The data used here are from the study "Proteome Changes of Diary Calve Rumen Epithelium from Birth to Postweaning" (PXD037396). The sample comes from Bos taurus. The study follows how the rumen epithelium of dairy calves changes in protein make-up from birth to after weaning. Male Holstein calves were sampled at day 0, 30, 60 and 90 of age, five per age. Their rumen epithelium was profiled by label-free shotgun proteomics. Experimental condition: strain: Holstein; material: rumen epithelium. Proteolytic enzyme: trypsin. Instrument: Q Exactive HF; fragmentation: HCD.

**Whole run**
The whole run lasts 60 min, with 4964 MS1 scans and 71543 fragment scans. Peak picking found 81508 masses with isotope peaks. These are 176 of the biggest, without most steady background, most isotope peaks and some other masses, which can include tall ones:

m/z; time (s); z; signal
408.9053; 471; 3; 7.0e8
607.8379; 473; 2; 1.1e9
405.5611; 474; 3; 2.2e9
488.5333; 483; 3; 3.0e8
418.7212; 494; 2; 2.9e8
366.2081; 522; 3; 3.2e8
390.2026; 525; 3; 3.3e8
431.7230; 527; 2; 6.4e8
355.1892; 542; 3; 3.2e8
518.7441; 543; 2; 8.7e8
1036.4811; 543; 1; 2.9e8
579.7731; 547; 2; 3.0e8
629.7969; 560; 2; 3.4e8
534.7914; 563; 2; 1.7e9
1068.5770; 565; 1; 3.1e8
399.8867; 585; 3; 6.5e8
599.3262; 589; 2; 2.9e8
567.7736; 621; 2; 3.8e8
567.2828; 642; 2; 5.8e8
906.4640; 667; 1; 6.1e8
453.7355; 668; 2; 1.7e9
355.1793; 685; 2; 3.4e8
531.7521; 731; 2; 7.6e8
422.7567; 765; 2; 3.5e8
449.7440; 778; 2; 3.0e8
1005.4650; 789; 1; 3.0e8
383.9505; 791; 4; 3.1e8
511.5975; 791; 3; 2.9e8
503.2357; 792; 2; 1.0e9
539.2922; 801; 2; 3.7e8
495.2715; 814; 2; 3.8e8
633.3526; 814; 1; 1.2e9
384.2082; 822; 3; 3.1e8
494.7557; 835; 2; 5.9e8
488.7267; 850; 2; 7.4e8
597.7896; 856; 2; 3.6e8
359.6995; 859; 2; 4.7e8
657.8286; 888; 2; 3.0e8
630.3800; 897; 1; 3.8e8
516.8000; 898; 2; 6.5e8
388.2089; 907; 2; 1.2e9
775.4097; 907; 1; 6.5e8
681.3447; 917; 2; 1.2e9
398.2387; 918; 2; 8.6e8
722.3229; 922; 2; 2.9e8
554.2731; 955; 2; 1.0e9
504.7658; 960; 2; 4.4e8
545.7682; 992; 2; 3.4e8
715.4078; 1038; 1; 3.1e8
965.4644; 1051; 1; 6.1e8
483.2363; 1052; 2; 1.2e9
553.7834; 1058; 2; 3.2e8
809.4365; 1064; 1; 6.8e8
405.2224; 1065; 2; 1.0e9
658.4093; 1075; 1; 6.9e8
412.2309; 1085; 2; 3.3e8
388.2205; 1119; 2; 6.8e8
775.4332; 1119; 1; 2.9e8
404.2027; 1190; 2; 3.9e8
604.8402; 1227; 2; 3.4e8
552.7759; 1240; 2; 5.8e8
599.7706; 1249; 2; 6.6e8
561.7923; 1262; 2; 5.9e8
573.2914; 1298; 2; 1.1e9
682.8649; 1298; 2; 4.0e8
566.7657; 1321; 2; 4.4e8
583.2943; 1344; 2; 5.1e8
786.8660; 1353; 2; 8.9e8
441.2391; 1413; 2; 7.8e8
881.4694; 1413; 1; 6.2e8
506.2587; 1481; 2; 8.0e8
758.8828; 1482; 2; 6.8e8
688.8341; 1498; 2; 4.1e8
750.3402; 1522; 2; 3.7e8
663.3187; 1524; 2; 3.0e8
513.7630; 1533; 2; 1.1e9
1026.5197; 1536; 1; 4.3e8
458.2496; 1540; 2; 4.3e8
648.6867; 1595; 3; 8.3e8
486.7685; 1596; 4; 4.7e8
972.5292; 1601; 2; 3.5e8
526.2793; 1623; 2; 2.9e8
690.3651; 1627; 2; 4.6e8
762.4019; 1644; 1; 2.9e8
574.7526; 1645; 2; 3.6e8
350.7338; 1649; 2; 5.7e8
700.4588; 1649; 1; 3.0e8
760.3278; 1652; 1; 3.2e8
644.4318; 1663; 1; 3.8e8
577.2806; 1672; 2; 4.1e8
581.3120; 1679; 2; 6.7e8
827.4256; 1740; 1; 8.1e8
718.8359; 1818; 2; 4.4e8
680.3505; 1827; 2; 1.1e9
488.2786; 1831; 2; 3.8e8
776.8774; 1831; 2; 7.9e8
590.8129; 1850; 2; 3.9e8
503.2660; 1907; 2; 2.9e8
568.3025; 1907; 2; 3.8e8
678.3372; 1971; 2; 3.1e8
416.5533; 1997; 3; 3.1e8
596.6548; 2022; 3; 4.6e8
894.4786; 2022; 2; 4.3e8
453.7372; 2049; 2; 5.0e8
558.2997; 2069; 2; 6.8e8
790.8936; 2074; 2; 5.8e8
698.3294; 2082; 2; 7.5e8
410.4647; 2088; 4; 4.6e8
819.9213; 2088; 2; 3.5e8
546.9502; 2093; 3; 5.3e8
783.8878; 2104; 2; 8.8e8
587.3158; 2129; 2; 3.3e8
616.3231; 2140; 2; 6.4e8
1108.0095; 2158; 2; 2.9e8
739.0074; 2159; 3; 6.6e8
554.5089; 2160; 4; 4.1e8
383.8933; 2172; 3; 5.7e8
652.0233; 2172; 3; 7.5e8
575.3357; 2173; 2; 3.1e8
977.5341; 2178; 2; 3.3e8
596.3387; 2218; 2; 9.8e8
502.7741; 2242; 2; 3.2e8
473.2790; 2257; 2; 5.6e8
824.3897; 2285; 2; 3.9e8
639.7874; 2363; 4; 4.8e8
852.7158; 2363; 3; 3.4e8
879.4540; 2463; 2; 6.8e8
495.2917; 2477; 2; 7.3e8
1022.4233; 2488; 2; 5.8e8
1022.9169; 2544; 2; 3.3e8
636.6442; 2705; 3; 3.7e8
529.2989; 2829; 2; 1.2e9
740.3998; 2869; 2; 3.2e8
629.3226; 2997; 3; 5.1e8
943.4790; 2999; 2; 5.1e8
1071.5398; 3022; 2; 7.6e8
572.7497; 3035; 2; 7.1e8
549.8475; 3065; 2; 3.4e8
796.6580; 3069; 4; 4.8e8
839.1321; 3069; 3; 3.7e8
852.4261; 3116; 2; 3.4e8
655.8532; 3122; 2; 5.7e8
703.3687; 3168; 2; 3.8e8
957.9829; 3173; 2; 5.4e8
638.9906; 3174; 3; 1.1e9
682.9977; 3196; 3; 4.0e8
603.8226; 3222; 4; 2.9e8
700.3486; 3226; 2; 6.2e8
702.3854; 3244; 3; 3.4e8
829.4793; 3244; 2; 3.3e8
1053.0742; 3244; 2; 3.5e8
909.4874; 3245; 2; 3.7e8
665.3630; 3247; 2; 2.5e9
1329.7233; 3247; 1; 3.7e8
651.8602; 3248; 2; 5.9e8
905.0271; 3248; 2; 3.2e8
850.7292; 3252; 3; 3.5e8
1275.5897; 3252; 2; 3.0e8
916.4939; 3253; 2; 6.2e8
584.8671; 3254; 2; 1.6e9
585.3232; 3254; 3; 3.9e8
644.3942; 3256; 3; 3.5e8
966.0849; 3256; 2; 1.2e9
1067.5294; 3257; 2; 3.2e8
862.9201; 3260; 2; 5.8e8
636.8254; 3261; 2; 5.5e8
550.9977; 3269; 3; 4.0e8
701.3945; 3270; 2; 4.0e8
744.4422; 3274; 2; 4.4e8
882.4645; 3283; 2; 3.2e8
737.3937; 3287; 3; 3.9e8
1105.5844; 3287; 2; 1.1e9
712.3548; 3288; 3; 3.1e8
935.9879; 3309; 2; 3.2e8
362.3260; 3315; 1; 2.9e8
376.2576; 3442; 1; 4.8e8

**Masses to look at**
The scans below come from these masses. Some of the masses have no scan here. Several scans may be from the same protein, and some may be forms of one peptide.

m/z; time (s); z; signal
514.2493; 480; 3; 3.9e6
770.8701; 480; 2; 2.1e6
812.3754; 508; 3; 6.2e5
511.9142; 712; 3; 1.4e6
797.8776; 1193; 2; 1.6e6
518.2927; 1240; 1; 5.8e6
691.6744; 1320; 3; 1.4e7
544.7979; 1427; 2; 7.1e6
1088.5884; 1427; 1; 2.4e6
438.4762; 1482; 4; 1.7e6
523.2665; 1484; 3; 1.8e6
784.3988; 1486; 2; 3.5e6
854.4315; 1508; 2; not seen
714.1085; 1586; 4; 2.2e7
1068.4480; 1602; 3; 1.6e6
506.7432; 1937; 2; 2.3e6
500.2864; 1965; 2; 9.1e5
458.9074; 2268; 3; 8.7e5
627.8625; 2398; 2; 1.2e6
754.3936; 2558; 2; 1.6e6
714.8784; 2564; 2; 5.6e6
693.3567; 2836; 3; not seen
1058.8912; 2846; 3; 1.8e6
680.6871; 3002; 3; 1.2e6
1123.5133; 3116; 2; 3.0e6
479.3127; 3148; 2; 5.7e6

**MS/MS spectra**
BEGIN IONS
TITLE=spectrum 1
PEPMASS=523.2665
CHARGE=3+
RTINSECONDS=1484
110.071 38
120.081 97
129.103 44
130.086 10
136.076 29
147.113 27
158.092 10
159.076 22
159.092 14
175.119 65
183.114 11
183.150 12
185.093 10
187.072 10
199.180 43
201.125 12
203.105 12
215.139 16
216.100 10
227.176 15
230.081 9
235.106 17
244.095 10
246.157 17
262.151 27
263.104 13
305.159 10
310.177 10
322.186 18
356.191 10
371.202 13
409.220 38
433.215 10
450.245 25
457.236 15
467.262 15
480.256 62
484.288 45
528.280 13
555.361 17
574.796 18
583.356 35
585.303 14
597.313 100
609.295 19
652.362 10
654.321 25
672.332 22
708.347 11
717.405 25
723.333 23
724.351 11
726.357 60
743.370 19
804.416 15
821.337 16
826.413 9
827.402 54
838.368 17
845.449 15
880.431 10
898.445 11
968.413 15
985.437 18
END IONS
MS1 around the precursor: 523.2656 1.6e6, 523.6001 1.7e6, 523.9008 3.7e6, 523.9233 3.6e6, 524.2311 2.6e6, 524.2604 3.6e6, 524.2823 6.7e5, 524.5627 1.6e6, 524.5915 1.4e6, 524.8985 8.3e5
Sequence: KQNIVFDNEAYAR (confidence 99%)
Peak annotations: 175.119 is y1 | 246.157 is y2 | 409.220 is y3 | 480.256 is y4 | 609.295 is y5 | 838.368 is y7 | 985.437 is y8 | 371.202 is b3 | 484.288 is b4 | 583.356 is b5 | 845.449 is b7 | 158.092 is y1-NH3 | 821.337 is y7-NH3 | 968.413 is y8-NH3 | 120.081 is b2-H2O^2 | 467.262 is b4-NH3 | 555.361 is a5 | 356.191 is internal QNI | 136.076 is Imm-Y

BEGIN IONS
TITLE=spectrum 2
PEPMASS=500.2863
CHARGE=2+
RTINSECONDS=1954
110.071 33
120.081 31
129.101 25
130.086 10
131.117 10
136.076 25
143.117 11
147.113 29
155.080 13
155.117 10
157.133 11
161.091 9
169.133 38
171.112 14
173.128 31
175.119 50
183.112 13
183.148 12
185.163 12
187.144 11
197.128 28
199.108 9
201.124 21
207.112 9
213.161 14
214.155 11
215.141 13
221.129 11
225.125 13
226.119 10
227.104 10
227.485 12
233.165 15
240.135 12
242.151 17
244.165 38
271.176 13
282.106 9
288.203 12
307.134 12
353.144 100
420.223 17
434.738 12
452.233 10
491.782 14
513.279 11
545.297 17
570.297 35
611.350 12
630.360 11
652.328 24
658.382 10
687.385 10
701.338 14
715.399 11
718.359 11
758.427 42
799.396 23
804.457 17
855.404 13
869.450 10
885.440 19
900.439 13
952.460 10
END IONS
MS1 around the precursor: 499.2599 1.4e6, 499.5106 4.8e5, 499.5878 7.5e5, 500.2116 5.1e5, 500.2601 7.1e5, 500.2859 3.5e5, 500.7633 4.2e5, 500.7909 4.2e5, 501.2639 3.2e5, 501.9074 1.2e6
Sequence: IQAGPIC[Carbamidomethyl]IK (confidence 99%)
Peak annotations: 147.113 is y1 | 420.223 is y3 | 630.360 is y5 | 687.385 is y6 | 758.427 is y7 | 242.151 is b2 | 129.101 is y1-H2O | 130.086 is y1-NH3 | 869.450 is y8-NH3 | 225.125 is b2-NH3 | 214.155 is a2 | 491.782 is p-NH3^2

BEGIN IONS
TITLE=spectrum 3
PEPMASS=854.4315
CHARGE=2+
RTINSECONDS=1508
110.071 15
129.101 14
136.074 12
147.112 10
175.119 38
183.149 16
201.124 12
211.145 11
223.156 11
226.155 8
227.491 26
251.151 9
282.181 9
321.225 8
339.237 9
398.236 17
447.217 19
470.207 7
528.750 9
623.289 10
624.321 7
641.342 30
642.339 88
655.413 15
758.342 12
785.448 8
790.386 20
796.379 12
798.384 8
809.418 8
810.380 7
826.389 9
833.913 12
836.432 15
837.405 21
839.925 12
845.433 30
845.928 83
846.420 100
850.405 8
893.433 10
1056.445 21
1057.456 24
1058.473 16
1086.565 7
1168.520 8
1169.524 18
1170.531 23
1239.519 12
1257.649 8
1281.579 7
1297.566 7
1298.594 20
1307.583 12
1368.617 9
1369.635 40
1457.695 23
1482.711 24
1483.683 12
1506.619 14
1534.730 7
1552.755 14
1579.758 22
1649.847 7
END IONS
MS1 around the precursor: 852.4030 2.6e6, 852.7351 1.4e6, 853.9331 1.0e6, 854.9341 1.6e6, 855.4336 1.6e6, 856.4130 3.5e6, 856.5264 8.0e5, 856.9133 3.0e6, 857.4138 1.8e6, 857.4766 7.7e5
Sequence: KPLAQ[Deamidated]LTEEETYER (confidence 98%)
Peak annotations: 175.119 is y1 | 1056.445 is y8 | 1169.524 is y9 | 1298.594 is y10 | 1369.635 is y11 | 1482.711 is y12 | 1579.758 is y13 | 790.386 is y13^2 | 226.155 is b2 | 339.237 is b3 | 321.225 is b3-H2O | 845.433 is p-H2O^2 | 845.928 is p-NH3^2 | 282.181 is internal PLA | 136.074 is Imm-Y | 1057.456 is y8 isotope | 1170.531 is y9 isotope

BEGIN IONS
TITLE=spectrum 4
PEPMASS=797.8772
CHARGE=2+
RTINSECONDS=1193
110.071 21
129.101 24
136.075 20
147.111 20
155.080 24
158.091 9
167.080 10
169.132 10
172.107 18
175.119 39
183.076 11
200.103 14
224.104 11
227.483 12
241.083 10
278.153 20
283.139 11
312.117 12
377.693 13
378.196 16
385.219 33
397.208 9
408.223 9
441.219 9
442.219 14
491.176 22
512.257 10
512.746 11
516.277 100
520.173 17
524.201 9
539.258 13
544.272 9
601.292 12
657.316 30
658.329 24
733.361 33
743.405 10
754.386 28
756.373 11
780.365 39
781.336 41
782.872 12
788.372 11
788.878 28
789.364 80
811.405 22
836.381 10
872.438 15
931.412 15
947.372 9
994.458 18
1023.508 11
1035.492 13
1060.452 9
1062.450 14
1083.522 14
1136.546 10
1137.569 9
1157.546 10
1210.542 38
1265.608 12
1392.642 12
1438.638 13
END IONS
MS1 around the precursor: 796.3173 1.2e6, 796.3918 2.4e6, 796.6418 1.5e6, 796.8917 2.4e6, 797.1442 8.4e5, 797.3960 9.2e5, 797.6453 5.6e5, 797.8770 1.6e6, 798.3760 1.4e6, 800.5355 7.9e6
Sequence: RLDSEGGSEMLSSAR (confidence 99%)
Peak annotations: 175.119 is y1 | 994.458 is y10 | 1210.542 is y12 | 1438.638 is y14 | 385.219 is b3 | 601.292 is b5 | 931.412 is b9 | 1062.450 is b10 | 158.091 is y1-NH3 | 516.277 is y5-NH3 | 788.878 is p-H2O^2 | 789.364 is p-NH3^2

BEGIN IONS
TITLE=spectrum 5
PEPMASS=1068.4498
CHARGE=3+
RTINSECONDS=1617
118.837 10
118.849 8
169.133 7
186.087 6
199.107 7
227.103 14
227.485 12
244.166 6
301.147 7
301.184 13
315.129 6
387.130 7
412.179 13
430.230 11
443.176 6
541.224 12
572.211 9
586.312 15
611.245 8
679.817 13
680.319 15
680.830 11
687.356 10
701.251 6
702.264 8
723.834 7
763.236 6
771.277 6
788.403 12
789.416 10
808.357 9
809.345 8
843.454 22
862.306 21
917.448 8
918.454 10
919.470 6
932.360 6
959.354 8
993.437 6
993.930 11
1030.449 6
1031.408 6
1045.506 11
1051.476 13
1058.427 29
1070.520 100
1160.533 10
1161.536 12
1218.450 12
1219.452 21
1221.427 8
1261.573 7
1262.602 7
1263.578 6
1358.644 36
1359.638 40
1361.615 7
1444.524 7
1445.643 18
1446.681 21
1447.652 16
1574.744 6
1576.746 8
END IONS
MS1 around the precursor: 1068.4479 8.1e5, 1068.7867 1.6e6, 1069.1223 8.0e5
Sequence: VPTDEC[Carbamidomethyl]C[Carbamidomethyl]PVC[Carbamidomethyl]PEGQESPTDQETTGVEGPK (confidence 99%)
Peak annotations: 244.166 is y2 | 301.184 is y3 | 430.230 is y4 | 586.312 is y6 | 687.356 is y7 | 788.403 is y8 | 917.448 is y9 | 1045.506 is y10 | 1160.533 is y11 | 1261.573 is y12 | 1358.644 is y13 | 679.817 is y13^2 | 1445.643 is y14 | 1574.744 is y15 | 993.437 is y19^2 | 702.264 is b6 | 862.306 is b7 | 959.354 is b8 | 1058.427 is b9 | 1218.450 is b10 | 1444.524 is b12 | 169.133 is a2 | 315.129 is internal EGQ | 387.130 is internal C[Carbamidomethyl]PE | 412.179 is internal PEGQ | 443.176 is internal PTDE | 541.224 is internal PEGQE | 763.236 is internal PTDEC[Carbamidomethyl]C[Carbamidomethyl] | 680.319 is y13^2 isotope | 993.930 is y19^2 isotope | 1161.536 is y11 isotope | 1359.638 is y13 isotope

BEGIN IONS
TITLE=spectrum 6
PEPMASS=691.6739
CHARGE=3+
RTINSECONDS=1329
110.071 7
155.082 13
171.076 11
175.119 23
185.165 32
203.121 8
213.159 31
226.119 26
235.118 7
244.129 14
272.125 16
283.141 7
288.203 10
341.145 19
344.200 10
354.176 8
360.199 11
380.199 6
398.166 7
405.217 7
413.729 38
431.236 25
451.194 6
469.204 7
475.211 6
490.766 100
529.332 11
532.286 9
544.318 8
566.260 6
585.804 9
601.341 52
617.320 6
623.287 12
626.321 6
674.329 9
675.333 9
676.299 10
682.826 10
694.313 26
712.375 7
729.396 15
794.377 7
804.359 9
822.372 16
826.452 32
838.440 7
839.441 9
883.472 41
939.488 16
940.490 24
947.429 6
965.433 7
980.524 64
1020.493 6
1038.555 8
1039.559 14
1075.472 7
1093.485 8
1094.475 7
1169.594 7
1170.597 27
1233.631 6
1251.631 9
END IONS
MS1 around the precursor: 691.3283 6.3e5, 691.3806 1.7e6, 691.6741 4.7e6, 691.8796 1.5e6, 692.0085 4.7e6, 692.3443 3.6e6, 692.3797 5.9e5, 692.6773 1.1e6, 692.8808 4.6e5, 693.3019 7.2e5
Sequence: GAPGADGPAGAP[Oxidation]GTPGPQGIAGQR (confidence 70%)
Peak annotations: 175.119 is y1 | 360.199 is y3 | 431.236 is y4 | 544.318 is y5 | 601.341 is y6 | 729.396 is y7 | 826.452 is y8 | 413.729 is y8^2 | 883.472 is y9 | 980.524 is y10 | 490.766 is y10^2 | 1251.631 is y13 | 626.321 is y13^2 | 226.119 is b3 | 283.141 is b4 | 354.176 is b5 | 469.204 is b6 | 694.313 is b9 | 822.372 is b11 | 1093.485 is b14 | 712.375 is y7-NH3 | 405.217 is y8-NH3^2 | 532.286 is y11-H2O^2 | 1233.631 is y13-H2O | 617.320 is y13-H2O^2 | 451.194 is b6-H2O | 676.299 is b9-H2O | 804.359 is b11-H2O | 1075.472 is b14-H2O | 794.377 is a11 | 155.082 is internal PG | 171.076 is internal P[Oxidation]G | 272.125 is internal P[Oxidation]GT | 341.145 is internal PGAD | 398.166 is internal PGADG

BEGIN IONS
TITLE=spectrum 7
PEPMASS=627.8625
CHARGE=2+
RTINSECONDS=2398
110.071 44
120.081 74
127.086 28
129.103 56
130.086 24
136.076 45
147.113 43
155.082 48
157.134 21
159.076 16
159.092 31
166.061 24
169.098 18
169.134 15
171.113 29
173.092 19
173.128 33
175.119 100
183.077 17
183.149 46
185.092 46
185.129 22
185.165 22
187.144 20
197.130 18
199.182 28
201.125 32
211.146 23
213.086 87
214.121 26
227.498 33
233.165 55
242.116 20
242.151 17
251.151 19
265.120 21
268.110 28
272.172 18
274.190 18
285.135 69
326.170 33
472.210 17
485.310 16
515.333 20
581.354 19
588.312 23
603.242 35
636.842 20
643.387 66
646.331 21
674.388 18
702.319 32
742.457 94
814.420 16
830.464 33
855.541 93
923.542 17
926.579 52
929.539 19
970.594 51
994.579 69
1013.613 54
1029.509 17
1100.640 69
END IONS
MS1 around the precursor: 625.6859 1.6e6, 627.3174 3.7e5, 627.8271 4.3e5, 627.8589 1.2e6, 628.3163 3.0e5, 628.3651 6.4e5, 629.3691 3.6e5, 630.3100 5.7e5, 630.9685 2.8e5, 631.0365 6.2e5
Sequence: GPSSALVQQLVR (confidence 99%)
Peak annotations: 175.119 is y1 | 274.190 is y2 | 515.333 is y4 | 643.387 is y5 | 742.457 is y6 | 855.541 is y7 | 926.579 is y8 | 1013.613 is y9 | 1100.640 is y10 | 155.082 is b2 | 242.116 is b3 | 127.086 is a2 | 214.121 is a3

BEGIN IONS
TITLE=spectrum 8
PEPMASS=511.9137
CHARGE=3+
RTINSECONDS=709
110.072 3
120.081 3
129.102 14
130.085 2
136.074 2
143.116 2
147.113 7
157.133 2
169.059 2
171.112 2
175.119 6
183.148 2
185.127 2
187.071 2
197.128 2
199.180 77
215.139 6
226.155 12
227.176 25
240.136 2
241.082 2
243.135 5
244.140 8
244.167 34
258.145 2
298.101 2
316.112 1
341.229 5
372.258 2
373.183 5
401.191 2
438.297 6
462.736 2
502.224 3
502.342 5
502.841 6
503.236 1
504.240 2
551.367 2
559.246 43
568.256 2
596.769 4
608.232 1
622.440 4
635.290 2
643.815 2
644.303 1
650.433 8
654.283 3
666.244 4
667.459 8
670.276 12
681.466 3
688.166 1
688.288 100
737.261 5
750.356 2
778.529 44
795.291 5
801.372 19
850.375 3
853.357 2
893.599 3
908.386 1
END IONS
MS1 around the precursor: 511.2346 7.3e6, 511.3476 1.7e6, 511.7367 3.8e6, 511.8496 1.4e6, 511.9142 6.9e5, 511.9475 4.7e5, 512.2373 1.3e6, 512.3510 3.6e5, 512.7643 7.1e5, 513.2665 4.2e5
Sequence: LLDGPSTDKDSEEK (confidence 90%)
Peak annotations: 147.113 is y1 | 850.375 is y7 | 568.256 is y10^2 | 596.769 is y11^2 | 654.283 is y12^2 | 227.176 is b2 | 129.102 is y1-H2O | 130.085 is y1-NH3 | 258.145 is y2-H2O | 559.246 is y10-H2O^2 | 199.180 is a2

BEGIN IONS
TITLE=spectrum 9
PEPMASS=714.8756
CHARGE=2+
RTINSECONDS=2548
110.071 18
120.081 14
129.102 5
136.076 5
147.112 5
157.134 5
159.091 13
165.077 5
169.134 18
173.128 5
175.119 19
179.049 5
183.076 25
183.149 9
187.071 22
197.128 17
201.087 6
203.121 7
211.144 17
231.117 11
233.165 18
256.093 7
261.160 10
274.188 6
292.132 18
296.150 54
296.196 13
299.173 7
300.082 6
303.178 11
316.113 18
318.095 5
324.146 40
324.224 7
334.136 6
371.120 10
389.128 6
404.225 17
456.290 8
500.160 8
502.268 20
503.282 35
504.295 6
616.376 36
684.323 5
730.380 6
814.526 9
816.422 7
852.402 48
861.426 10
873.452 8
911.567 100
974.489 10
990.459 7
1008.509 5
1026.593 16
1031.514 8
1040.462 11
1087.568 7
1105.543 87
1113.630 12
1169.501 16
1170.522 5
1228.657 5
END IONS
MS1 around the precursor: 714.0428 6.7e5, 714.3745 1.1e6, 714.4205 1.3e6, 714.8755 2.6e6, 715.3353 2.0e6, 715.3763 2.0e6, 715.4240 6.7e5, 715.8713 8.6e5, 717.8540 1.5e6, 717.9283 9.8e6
Sequence: [Acetyl]-SADSDPVVIVSAAR (confidence 90%)
Peak annotations: 175.119 is y1 | 404.225 is y4 | 616.376 is y6 | 911.567 is y9 | 456.290 is y9^2 | 1026.593 is y10 | 1113.630 is y11 | 1228.657 is y12 | 201.087 is b2 | 316.113 is b3 | 183.076 is b2-H2O | 500.160 is b5-H2O | 296.196 is internal PVV | 300.082 is internal DSD-H2O | 318.095 is internal DSD | 389.128 is internal ADSD

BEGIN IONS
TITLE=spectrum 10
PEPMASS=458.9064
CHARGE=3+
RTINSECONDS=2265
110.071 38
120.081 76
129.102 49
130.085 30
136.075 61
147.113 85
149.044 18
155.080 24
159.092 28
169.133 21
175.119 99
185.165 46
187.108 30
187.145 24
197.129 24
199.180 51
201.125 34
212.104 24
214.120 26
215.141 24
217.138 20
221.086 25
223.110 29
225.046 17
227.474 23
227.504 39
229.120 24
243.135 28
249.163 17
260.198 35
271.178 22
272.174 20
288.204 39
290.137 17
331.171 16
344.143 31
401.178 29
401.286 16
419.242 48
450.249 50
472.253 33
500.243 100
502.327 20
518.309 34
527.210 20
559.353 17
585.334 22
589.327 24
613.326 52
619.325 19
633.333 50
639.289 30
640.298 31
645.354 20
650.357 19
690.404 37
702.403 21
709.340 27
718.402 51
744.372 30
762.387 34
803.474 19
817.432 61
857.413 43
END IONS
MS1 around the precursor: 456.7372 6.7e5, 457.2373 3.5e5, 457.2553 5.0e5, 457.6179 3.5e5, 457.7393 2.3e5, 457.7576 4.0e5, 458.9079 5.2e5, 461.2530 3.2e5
Sequence: DREVIEDVMLR (confidence 99%)
Peak annotations: 175.119 is y1 | 288.204 is y2 | 419.242 is y3 | 518.309 is y4 | 633.333 is y5 | 762.387 is y6 | 401.178 is b3 | 500.243 is b4 | 613.326 is b5 | 857.413 is b7 | 271.178 is y2-NH3 | 744.372 is y6-H2O | 472.253 is a4 | 585.334 is a5 | 344.143 is internal EDV

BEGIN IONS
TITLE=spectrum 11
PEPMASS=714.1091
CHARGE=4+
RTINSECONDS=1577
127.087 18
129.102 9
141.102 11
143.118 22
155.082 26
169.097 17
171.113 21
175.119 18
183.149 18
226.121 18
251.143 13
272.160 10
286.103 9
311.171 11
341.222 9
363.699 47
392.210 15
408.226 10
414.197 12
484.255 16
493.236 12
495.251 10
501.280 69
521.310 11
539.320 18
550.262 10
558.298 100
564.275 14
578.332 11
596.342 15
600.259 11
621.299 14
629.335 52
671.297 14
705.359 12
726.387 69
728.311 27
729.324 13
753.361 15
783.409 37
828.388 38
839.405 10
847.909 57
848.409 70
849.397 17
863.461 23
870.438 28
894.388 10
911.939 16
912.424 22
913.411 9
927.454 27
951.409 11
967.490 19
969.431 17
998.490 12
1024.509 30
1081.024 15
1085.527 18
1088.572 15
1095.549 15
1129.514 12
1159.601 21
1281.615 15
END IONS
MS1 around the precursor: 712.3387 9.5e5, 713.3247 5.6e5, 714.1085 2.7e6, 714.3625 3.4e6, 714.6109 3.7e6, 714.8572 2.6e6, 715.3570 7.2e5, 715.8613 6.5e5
Sequence: GLTGPIGPP[Oxidation]GPAGAP[Oxidation]GDKGEAGPSGPAGPTGAR (confidence 70%)
Peak annotations: 175.119 is y1 | 501.280 is y5 | 251.143 is y5^2 | 558.298 is y6 | 629.335 is y7 | 726.387 is y8 | 363.699 is y8^2 | 783.409 is y9 | 392.210 is y9^2 | 870.438 is y10 | 967.490 is y11 | 484.255 is y11^2 | 1024.509 is y12 | 1095.549 is y13 | 1281.615 is y15 | 705.359 is y16^2 | 847.909 is y19^2 | 911.939 is y21^2 | 1081.024 is y25^2 | 753.361 is y26^3 | 171.113 is b2 | 272.160 is b3 | 539.320 is b6 | 596.342 is b7 | 863.461 is b10 | 1088.572 is b13 | 1159.601 is b14 | 839.405 is y19-NH3^2 | 311.171 is b4-H2O | 408.226 is b5-H2O | 521.310 is b6-H2O | 578.332 is b7-H2O | 143.118 is a2 | 127.087 is internal GP-CO | 141.102 is internal PA-CO | 155.082 is internal GP | 169.097 is internal PA | 286.103 is internal P[Oxidation]GD | 414.197 is internal P[Oxidation]GDK | 493.236 is internal PP[Oxidation]GPAG | 600.259 is internal P[Oxidation]GDKGE | 848.409 is y19^2 isotope

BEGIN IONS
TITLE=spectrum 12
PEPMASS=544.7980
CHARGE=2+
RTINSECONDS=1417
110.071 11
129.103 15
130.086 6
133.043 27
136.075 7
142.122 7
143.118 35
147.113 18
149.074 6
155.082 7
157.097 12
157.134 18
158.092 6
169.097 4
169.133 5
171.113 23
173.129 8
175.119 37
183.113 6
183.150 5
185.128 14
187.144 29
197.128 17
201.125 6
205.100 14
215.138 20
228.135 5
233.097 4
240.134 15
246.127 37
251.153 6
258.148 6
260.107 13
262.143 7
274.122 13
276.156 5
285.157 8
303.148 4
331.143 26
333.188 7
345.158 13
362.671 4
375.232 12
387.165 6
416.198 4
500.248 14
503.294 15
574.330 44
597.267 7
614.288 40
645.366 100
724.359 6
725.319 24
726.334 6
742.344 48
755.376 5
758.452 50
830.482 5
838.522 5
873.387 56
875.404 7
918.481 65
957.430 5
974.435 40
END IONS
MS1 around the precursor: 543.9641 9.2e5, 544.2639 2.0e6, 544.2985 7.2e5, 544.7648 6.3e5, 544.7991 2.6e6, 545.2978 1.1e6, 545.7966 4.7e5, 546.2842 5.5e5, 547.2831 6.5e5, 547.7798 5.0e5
Sequence: AVC[Carbamidomethyl]LAAQSIR (confidence 99%)
Peak annotations: 175.119 is y1 | 375.232 is y3 | 503.294 is y4 | 574.330 is y5 | 645.366 is y6 | 758.452 is y7 | 918.481 is y8 | 171.113 is b2 | 331.143 is b3 | 158.092 is y1-NH3 | 143.118 is a2 | 303.148 is a3 | 345.158 is internal C[Carbamidomethyl]LA | 416.198 is internal C[Carbamidomethyl]LAA | 133.043 is Imm-C(cam)

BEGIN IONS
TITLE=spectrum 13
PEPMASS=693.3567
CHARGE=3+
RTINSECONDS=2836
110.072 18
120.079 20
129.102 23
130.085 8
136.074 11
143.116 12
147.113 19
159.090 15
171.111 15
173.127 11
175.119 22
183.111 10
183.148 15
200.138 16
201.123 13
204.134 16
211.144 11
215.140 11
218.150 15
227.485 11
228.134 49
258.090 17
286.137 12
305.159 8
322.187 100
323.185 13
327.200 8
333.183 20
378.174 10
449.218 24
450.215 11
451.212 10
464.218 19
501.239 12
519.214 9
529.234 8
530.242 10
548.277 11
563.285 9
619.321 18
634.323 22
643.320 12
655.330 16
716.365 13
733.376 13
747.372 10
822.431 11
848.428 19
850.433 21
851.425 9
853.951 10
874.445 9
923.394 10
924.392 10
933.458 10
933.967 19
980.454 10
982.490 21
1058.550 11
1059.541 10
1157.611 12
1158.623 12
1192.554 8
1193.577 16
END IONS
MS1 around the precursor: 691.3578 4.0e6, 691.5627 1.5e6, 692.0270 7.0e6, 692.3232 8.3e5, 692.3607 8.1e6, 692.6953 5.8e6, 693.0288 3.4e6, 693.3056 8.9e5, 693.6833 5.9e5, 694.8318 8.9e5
Sequence: LYTQNIDGLERASGIPDSK with an M+1 precursor (confidence 85%)
Peak annotations: 147.113 is y1 | 1059.541 is y10 | 850.433 is y16^2 | 982.490 is y18^2 | 655.330 is y18^3 | 129.102 is y1-H2O | 130.085 is y1-NH3 | 716.365 is b6-NH3 | 136.074 is Imm-Y

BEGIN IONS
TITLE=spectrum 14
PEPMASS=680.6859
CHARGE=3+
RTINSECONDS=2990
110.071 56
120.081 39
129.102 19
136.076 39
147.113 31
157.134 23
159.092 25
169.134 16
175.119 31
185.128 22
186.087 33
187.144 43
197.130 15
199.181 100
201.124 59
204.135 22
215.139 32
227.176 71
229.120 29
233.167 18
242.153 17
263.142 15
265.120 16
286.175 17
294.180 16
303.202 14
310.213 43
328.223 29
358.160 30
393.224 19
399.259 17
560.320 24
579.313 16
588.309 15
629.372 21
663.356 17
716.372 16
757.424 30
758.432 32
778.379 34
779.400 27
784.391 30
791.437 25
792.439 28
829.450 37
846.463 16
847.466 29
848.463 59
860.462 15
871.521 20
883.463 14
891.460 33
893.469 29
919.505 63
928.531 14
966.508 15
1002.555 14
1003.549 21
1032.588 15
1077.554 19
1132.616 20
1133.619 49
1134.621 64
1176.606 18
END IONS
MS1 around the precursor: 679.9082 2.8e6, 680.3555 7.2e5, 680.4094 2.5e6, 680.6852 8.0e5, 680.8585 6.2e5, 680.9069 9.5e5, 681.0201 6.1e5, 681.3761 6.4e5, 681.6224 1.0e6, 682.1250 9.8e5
Sequence: LLHYAGEVTYNVTGFLDK (confidence 90%)
Peak annotations: 147.113 is y1 | 579.313 is y5 | 893.469 is y8 | 227.176 is b2 | 784.391 is b7 | 883.463 is b8 | 129.102 is y1-H2O | 966.508 is b9-H2O | 199.181 is a2 | 110.071 is Imm-H | 120.081 is Imm-F | 136.076 is Imm-Y
Another precursor seems to contribute: AAIHPPALAVLSHTPDGATQTIAWVGK/4 at m/z 681.38, with 204.135 is y2 | 303.202 is y3 | 393.224 is b4 | 560.320 is y5 | 1003.549 is y9

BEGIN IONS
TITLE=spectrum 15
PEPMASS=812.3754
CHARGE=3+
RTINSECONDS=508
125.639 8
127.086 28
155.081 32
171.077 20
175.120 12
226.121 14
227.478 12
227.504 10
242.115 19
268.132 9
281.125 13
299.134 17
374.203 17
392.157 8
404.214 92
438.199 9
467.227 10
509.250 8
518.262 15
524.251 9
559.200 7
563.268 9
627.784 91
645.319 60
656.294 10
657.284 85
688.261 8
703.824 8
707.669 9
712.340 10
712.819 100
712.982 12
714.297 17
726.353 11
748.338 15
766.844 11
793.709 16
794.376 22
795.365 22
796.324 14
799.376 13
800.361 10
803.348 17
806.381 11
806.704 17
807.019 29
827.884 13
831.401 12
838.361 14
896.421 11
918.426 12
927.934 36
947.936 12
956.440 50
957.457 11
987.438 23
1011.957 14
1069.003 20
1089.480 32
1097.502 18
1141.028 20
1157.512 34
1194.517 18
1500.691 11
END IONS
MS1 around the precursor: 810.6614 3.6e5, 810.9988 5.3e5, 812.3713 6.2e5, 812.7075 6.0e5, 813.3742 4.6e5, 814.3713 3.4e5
Sequence: GPSGPQGP[Oxidation]SGPP[Oxidation]GP[Oxidation]KGNSGEP[Oxidation]GAP[Oxidation]GSK (confidence 35%)
Peak annotations: 404.214 is y4 | 645.319 is y7 | 918.426 is y10 | 1089.480 is y12 | 1500.691 is y16 | 799.376 is y17^2 | 827.884 is y18^2 | 927.934 is y20^2 | 956.440 is y21^2 | 1069.003 is y23^2 | 1097.502 is y24^2 | 1141.028 is y25^2 | 155.081 is b2 | 242.115 is b3 | 299.134 is b4 | 524.251 is b6 | 838.361 is b10 | 947.936 is y21-NH3^2 | 1011.957 is y22-NH3^2 | 281.125 is b4-H2O | 563.268 is b7-H2O | 127.086 is a2 | 806.381 is p-H2O^3 | 806.704 is p-NH3^3 | 171.077 is internal GP[Oxidation] | 467.227 is internal PSGPQ

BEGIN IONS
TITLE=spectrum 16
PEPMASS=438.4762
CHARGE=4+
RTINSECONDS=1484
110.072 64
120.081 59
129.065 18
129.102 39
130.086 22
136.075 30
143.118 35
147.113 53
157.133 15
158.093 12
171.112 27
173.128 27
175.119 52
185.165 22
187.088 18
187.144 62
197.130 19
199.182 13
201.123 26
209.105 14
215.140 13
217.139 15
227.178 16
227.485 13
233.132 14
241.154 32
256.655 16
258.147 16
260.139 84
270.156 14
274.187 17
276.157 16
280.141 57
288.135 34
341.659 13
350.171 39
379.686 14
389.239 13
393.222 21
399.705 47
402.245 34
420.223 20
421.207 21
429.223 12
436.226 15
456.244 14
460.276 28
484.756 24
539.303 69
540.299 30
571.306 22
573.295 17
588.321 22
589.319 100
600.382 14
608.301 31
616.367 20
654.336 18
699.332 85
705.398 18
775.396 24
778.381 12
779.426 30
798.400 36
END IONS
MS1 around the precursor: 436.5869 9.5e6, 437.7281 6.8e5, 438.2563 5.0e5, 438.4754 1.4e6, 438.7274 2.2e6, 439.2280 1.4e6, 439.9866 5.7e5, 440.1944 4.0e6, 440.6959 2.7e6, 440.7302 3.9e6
Sequence: AAHIFNEGLVC[Carbamidomethyl]HQVR (confidence 99%)
Peak annotations: 175.119 is y1 | 274.187 is y2 | 402.245 is y3 | 539.303 is y4 | 270.156 is y4^2 | 699.332 is y5 | 350.171 is y5^2 | 798.400 is y6 | 399.705 is y6^2 | 456.244 is y7^2 | 484.756 is y8^2 | 280.141 is b3 | 393.222 is b4 | 540.299 is b5 | 654.336 is b6 | 158.093 is y1-NH3 | 341.659 is y5-NH3^2 | 110.072 is Imm-H | 120.081 is Imm-F

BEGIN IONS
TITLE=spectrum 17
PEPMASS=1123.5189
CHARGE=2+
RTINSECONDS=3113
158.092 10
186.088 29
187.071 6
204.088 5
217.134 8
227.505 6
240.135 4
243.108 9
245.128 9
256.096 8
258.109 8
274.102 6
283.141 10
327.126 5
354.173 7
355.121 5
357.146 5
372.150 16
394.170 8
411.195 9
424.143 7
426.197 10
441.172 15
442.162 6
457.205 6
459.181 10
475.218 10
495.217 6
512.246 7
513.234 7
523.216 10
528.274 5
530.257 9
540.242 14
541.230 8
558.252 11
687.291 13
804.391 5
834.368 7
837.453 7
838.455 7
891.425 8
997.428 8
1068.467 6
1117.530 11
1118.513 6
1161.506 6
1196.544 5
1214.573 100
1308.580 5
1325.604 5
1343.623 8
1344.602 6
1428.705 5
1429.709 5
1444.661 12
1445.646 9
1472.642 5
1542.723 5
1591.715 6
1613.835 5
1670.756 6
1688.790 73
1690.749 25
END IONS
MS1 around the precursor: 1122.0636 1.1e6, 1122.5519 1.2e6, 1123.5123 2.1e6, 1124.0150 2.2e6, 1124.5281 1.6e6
Sequence: NAGESVPFTEPPESFEFYAK (confidence 99%)
Peak annotations: 528.274 is y4 | 804.391 is y6 | 891.425 is y7 | 1117.530 is y9 | 1214.573 is y10 | 1343.623 is y11 | 1444.661 is y12 | 1591.715 is y13 | 1688.790 is y14 | 186.088 is b2 | 243.108 is b3 | 372.150 is b4 | 459.181 is b5 | 558.252 is b6 | 1196.544 is y10-H2O | 1325.604 is y11-H2O | 1670.756 is y14-H2O | 355.121 is b4-NH3 | 441.172 is b5-H2O | 442.162 is b5-NH3 | 540.242 is b6-H2O | 541.230 is b6-NH3 | 158.092 is a2 | 530.257 is a6 | 187.071 is internal GE | 217.134 is internal PF-CO | 245.128 is internal PF | 258.109 is internal AGE | 274.102 is internal GES | 475.218 is internal PFTE

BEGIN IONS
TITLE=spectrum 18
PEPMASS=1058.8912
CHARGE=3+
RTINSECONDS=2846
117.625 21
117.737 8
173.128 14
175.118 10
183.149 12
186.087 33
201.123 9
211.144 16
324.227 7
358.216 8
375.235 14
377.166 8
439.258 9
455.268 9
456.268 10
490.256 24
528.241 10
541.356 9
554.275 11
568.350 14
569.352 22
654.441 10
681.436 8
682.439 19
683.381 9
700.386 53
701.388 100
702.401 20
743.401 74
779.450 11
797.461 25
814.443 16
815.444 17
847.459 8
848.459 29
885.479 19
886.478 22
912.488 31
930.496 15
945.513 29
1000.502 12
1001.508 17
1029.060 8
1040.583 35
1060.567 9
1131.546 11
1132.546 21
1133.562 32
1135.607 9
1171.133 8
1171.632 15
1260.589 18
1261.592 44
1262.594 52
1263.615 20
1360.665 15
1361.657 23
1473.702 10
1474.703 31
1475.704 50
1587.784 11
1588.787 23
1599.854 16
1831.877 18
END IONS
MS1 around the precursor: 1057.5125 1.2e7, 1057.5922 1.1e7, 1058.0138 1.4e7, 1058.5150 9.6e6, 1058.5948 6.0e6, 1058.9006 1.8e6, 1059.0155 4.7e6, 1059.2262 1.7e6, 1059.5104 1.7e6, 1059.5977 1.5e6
Sequence: SIFGEDALANVSIEKPIQQGPEAPVTGHIR with an M+1 precursor (confidence 60%)
Peak annotations: 175.118 is y1 | 779.450 is y7 | 1599.854 is y15 | 1029.060 is y19^2 | 1135.607 is y21^2 | 1171.133 is y22^2 | 201.123 is b2 | 173.128 is a2 | 1171.632 is y22^2 isotope

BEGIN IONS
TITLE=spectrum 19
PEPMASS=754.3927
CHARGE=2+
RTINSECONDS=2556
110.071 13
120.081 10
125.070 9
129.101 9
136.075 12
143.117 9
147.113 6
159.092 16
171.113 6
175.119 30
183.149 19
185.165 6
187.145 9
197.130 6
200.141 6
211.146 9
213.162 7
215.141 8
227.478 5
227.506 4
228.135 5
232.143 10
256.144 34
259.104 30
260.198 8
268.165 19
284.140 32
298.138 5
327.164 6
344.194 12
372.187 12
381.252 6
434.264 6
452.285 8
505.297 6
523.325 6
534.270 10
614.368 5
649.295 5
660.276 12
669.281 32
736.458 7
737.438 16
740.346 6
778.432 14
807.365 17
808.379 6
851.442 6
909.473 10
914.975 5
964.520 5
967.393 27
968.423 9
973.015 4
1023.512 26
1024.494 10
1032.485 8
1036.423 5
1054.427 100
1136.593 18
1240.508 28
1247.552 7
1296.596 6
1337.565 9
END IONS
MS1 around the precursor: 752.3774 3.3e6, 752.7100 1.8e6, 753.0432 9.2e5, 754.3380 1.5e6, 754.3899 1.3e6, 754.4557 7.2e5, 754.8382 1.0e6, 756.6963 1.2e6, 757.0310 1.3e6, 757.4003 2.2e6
Sequence: SGNIINMSSVASSIK (confidence 99%)
Peak annotations: 147.113 is y1 | 260.198 is y2 | 434.264 is y4 | 505.297 is y5 | 778.432 is y8 | 909.473 is y9 | 1023.512 is y10 | 1136.593 is y11 | 259.104 is b3 | 372.187 is b4 | 129.101 is y1-H2O | 344.194 is a4
Another precursor seems to contribute: GLPWSC[Carbamidomethyl]SADEVMR/2 at m/z 754.34, with 171.113 is b2 | 175.119 is y1 | 268.165 is b3 | 534.270 is y4 | 649.295 is y5 | 807.365 is y7 | 967.393 is y8 | 1054.427 is y9 | 1240.508 is y10 | 1337.565 is y11

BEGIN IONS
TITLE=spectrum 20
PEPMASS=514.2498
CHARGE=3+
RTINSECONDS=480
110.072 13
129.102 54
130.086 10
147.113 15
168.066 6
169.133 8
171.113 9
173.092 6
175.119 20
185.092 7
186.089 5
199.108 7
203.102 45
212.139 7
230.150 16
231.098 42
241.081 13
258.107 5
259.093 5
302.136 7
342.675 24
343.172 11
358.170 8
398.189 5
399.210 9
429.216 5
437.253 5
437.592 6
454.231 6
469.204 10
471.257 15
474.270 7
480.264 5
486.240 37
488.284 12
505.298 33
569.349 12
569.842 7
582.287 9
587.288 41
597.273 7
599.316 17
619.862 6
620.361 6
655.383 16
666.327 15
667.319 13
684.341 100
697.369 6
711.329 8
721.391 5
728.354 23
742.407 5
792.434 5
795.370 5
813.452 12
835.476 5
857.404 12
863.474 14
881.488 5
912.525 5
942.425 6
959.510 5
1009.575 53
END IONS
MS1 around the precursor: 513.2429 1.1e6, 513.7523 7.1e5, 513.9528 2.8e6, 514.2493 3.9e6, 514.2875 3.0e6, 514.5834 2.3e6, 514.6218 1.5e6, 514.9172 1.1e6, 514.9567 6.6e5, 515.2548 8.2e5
Sequence: KNDLQEEPTSSHR (confidence 99%)
Peak annotations: 175.119 is y1 | 399.210 is y3 | 486.240 is y4 | 587.288 is y5 | 684.341 is y6 | 342.675 is y6^2 | 942.425 is y8 | 358.170 is b3 | 471.257 is b4 | 599.316 is b5 | 728.354 is b6 | 857.404 is b7 | 666.327 is y6-H2O | 667.319 is y6-NH3 | 795.370 is y7-H2O | 398.189 is y7-H2O^2 | 454.231 is b4-NH3 | 582.287 is b5-NH3 | 711.329 is b6-NH3 | 171.113 is internal PT-CO | 199.108 is internal PT | 231.098 is internal EE-CO | 241.081 is internal EE-H2O | 258.107 is internal QE | 259.093 is internal EE | 110.072 is Imm-H

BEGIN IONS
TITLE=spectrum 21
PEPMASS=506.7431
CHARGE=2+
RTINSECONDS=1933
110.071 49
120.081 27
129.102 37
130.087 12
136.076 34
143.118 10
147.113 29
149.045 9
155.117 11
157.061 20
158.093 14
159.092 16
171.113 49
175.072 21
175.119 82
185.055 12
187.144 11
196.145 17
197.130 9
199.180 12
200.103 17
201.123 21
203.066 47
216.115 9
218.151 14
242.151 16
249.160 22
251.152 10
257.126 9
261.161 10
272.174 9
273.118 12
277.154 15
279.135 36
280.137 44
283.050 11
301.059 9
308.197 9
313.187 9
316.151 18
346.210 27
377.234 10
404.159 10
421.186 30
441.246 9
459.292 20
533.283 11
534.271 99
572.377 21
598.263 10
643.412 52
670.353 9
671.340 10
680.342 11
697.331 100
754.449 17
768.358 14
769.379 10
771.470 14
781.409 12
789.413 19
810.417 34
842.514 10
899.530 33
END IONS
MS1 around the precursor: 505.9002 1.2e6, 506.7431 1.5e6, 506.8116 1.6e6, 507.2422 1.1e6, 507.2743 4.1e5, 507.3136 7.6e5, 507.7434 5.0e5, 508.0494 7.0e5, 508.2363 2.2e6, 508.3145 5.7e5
Sequence: SDLYLMDR (confidence 99%)
Peak annotations: 175.119 is y1 | 421.186 is y3 | 534.271 is y4 | 697.331 is y5 | 810.417 is y6 | 203.066 is b2 | 316.151 is b3 | 158.093 is y1-NH3 | 273.118 is y2-NH3 | 404.159 is y3-NH3 | 185.055 is b2-H2O | 175.072 is a2 | 136.076 is Imm-Y

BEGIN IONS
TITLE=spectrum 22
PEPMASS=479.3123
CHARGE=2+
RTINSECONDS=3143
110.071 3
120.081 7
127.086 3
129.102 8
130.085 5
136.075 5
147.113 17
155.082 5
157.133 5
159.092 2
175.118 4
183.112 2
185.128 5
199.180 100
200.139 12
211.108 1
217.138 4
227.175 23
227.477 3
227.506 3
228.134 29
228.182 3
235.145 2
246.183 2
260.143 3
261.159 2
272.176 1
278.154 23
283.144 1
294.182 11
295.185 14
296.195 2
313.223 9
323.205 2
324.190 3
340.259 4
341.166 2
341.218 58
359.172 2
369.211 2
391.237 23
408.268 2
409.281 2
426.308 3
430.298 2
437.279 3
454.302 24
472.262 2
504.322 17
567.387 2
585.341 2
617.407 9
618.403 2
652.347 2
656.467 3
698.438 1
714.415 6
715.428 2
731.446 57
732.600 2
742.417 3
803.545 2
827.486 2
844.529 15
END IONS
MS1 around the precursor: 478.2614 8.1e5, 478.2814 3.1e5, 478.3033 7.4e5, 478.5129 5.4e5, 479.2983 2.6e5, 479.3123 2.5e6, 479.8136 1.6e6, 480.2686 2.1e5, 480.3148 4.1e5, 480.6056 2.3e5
Sequence: LINLLLMK (confidence 99%)
Peak annotations: 147.113 is y1 | 278.154 is y2 | 391.237 is y3 | 504.322 is y4 | 617.407 is y5 | 731.446 is y6 | 844.529 is y7 | 227.175 is b2 | 341.218 is b3 | 454.302 is b4 | 567.387 is b5 | 129.102 is y1-H2O | 130.085 is y1-NH3 | 260.143 is y2-H2O | 714.415 is y6-NH3 | 323.205 is b3-H2O | 324.190 is b3-NH3 | 437.279 is b4-NH3 | 199.180 is a2 | 313.223 is a3 | 426.308 is a4 | 200.139 is internal IN-CO | 228.134 is internal IN | 340.259 is internal LLL

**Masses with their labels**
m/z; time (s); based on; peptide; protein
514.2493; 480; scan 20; KNDLQEEPTSSHR; LRPPRC
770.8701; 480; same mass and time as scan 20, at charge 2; KNDLQEEPTSSHR; LRPPRC
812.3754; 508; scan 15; GPSGPQGP[Oxidation]SGPP[Oxidation]GP[Oxidation]KGNSGEP[Oxidation]GAP[Oxidation]GSK (only a guess); COL1A1, if the peptide is right
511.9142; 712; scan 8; LLDGPSTDKDSEEK; TCEA1
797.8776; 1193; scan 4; RLDSEGGSEMLSSAR; ENDOD1
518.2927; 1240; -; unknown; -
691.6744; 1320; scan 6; GAPGADGPAGAP[Oxidation]GTPGPQGIAGQR (uncertain); COL1A1, if the peptide is right
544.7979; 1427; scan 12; AVC[Carbamidomethyl]LAAQSIR; ACAT2
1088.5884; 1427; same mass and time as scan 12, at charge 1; AVC[Carbamidomethyl]LAAQSIR; ACAT2
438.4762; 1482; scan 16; AAHIFNEGLVC[Carbamidomethyl]HQVR; MYO1B
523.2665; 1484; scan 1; KQNIVFDNEAYAR; LRPPRC
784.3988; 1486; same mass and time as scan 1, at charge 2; KQNIVFDNEAYAR; LRPPRC
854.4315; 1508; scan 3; KPLAQ[Deamidated]LTEEETYER; MRPS7
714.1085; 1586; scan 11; GLTGPIGPP[Oxidation]GPAGAP[Oxidation]GDKGEAGPSGPAGPTGAR (uncertain); COL1A1, if the peptide is right
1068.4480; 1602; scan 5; VPTDEC[Carbamidomethyl]C[Carbamidomethyl]PVC[Carbamidomethyl]PEGQESPTDQETTGVEGPK; COL1A1
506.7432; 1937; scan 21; SDLYLMDR; LRPPRC
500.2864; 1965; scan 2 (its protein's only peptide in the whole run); IQAGPIC[Carbamidomethyl]IK; Complement C5 (F1MY85) (rests on one peptide)
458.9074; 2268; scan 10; DREVIEDVMLR; ENDOD1
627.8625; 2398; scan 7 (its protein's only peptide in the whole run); GPSSALVQQLVR; PPP6R3 (rests on one peptide)
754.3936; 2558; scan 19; SGNIINMSSVASSIK; BDH2
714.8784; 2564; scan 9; [Acetyl]-SADSDPVVIVSAAR; ACAT2
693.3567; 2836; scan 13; LYTQNIDGLERASGIPDSK with an M+1 precursor; SIRT3
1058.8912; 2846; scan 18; SIFGEDALANVSIEKPIQQGPEAPVTGHIR with an M+1 precursor (uncertain); COPB1, if the peptide is right
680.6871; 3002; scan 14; LLHYAGEVTYNVTGFLDK; MYO1C
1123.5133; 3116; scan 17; NAGESVPFTEPPESFEFYAK; LRPPRC
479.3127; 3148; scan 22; LINLLLMK; LRPPRC

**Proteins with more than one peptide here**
- Scans 1, 17, 20, 21 and 22: 5 peptides of Leucine-rich PPR motif-containing protein, mitochondrial (LRPPRC, A0AAA9SR44). These scans cover residues 66-78, 297-304, 1070-1090 and 1375-1394 of its 1404 residues.
- Scans 4 and 10: 2 peptides of ENDOD1 protein (ENDOD1, A7YY77). These scans cover residues 242-252 and 295-309 of its 500 residues.
- Scans 9 and 12: 2 peptides of Acetyl-CoA acetyltransferase 2 (ACAT2, Q17QI3). These scans cover residues 2-15 and 98-107 of its 397 residues.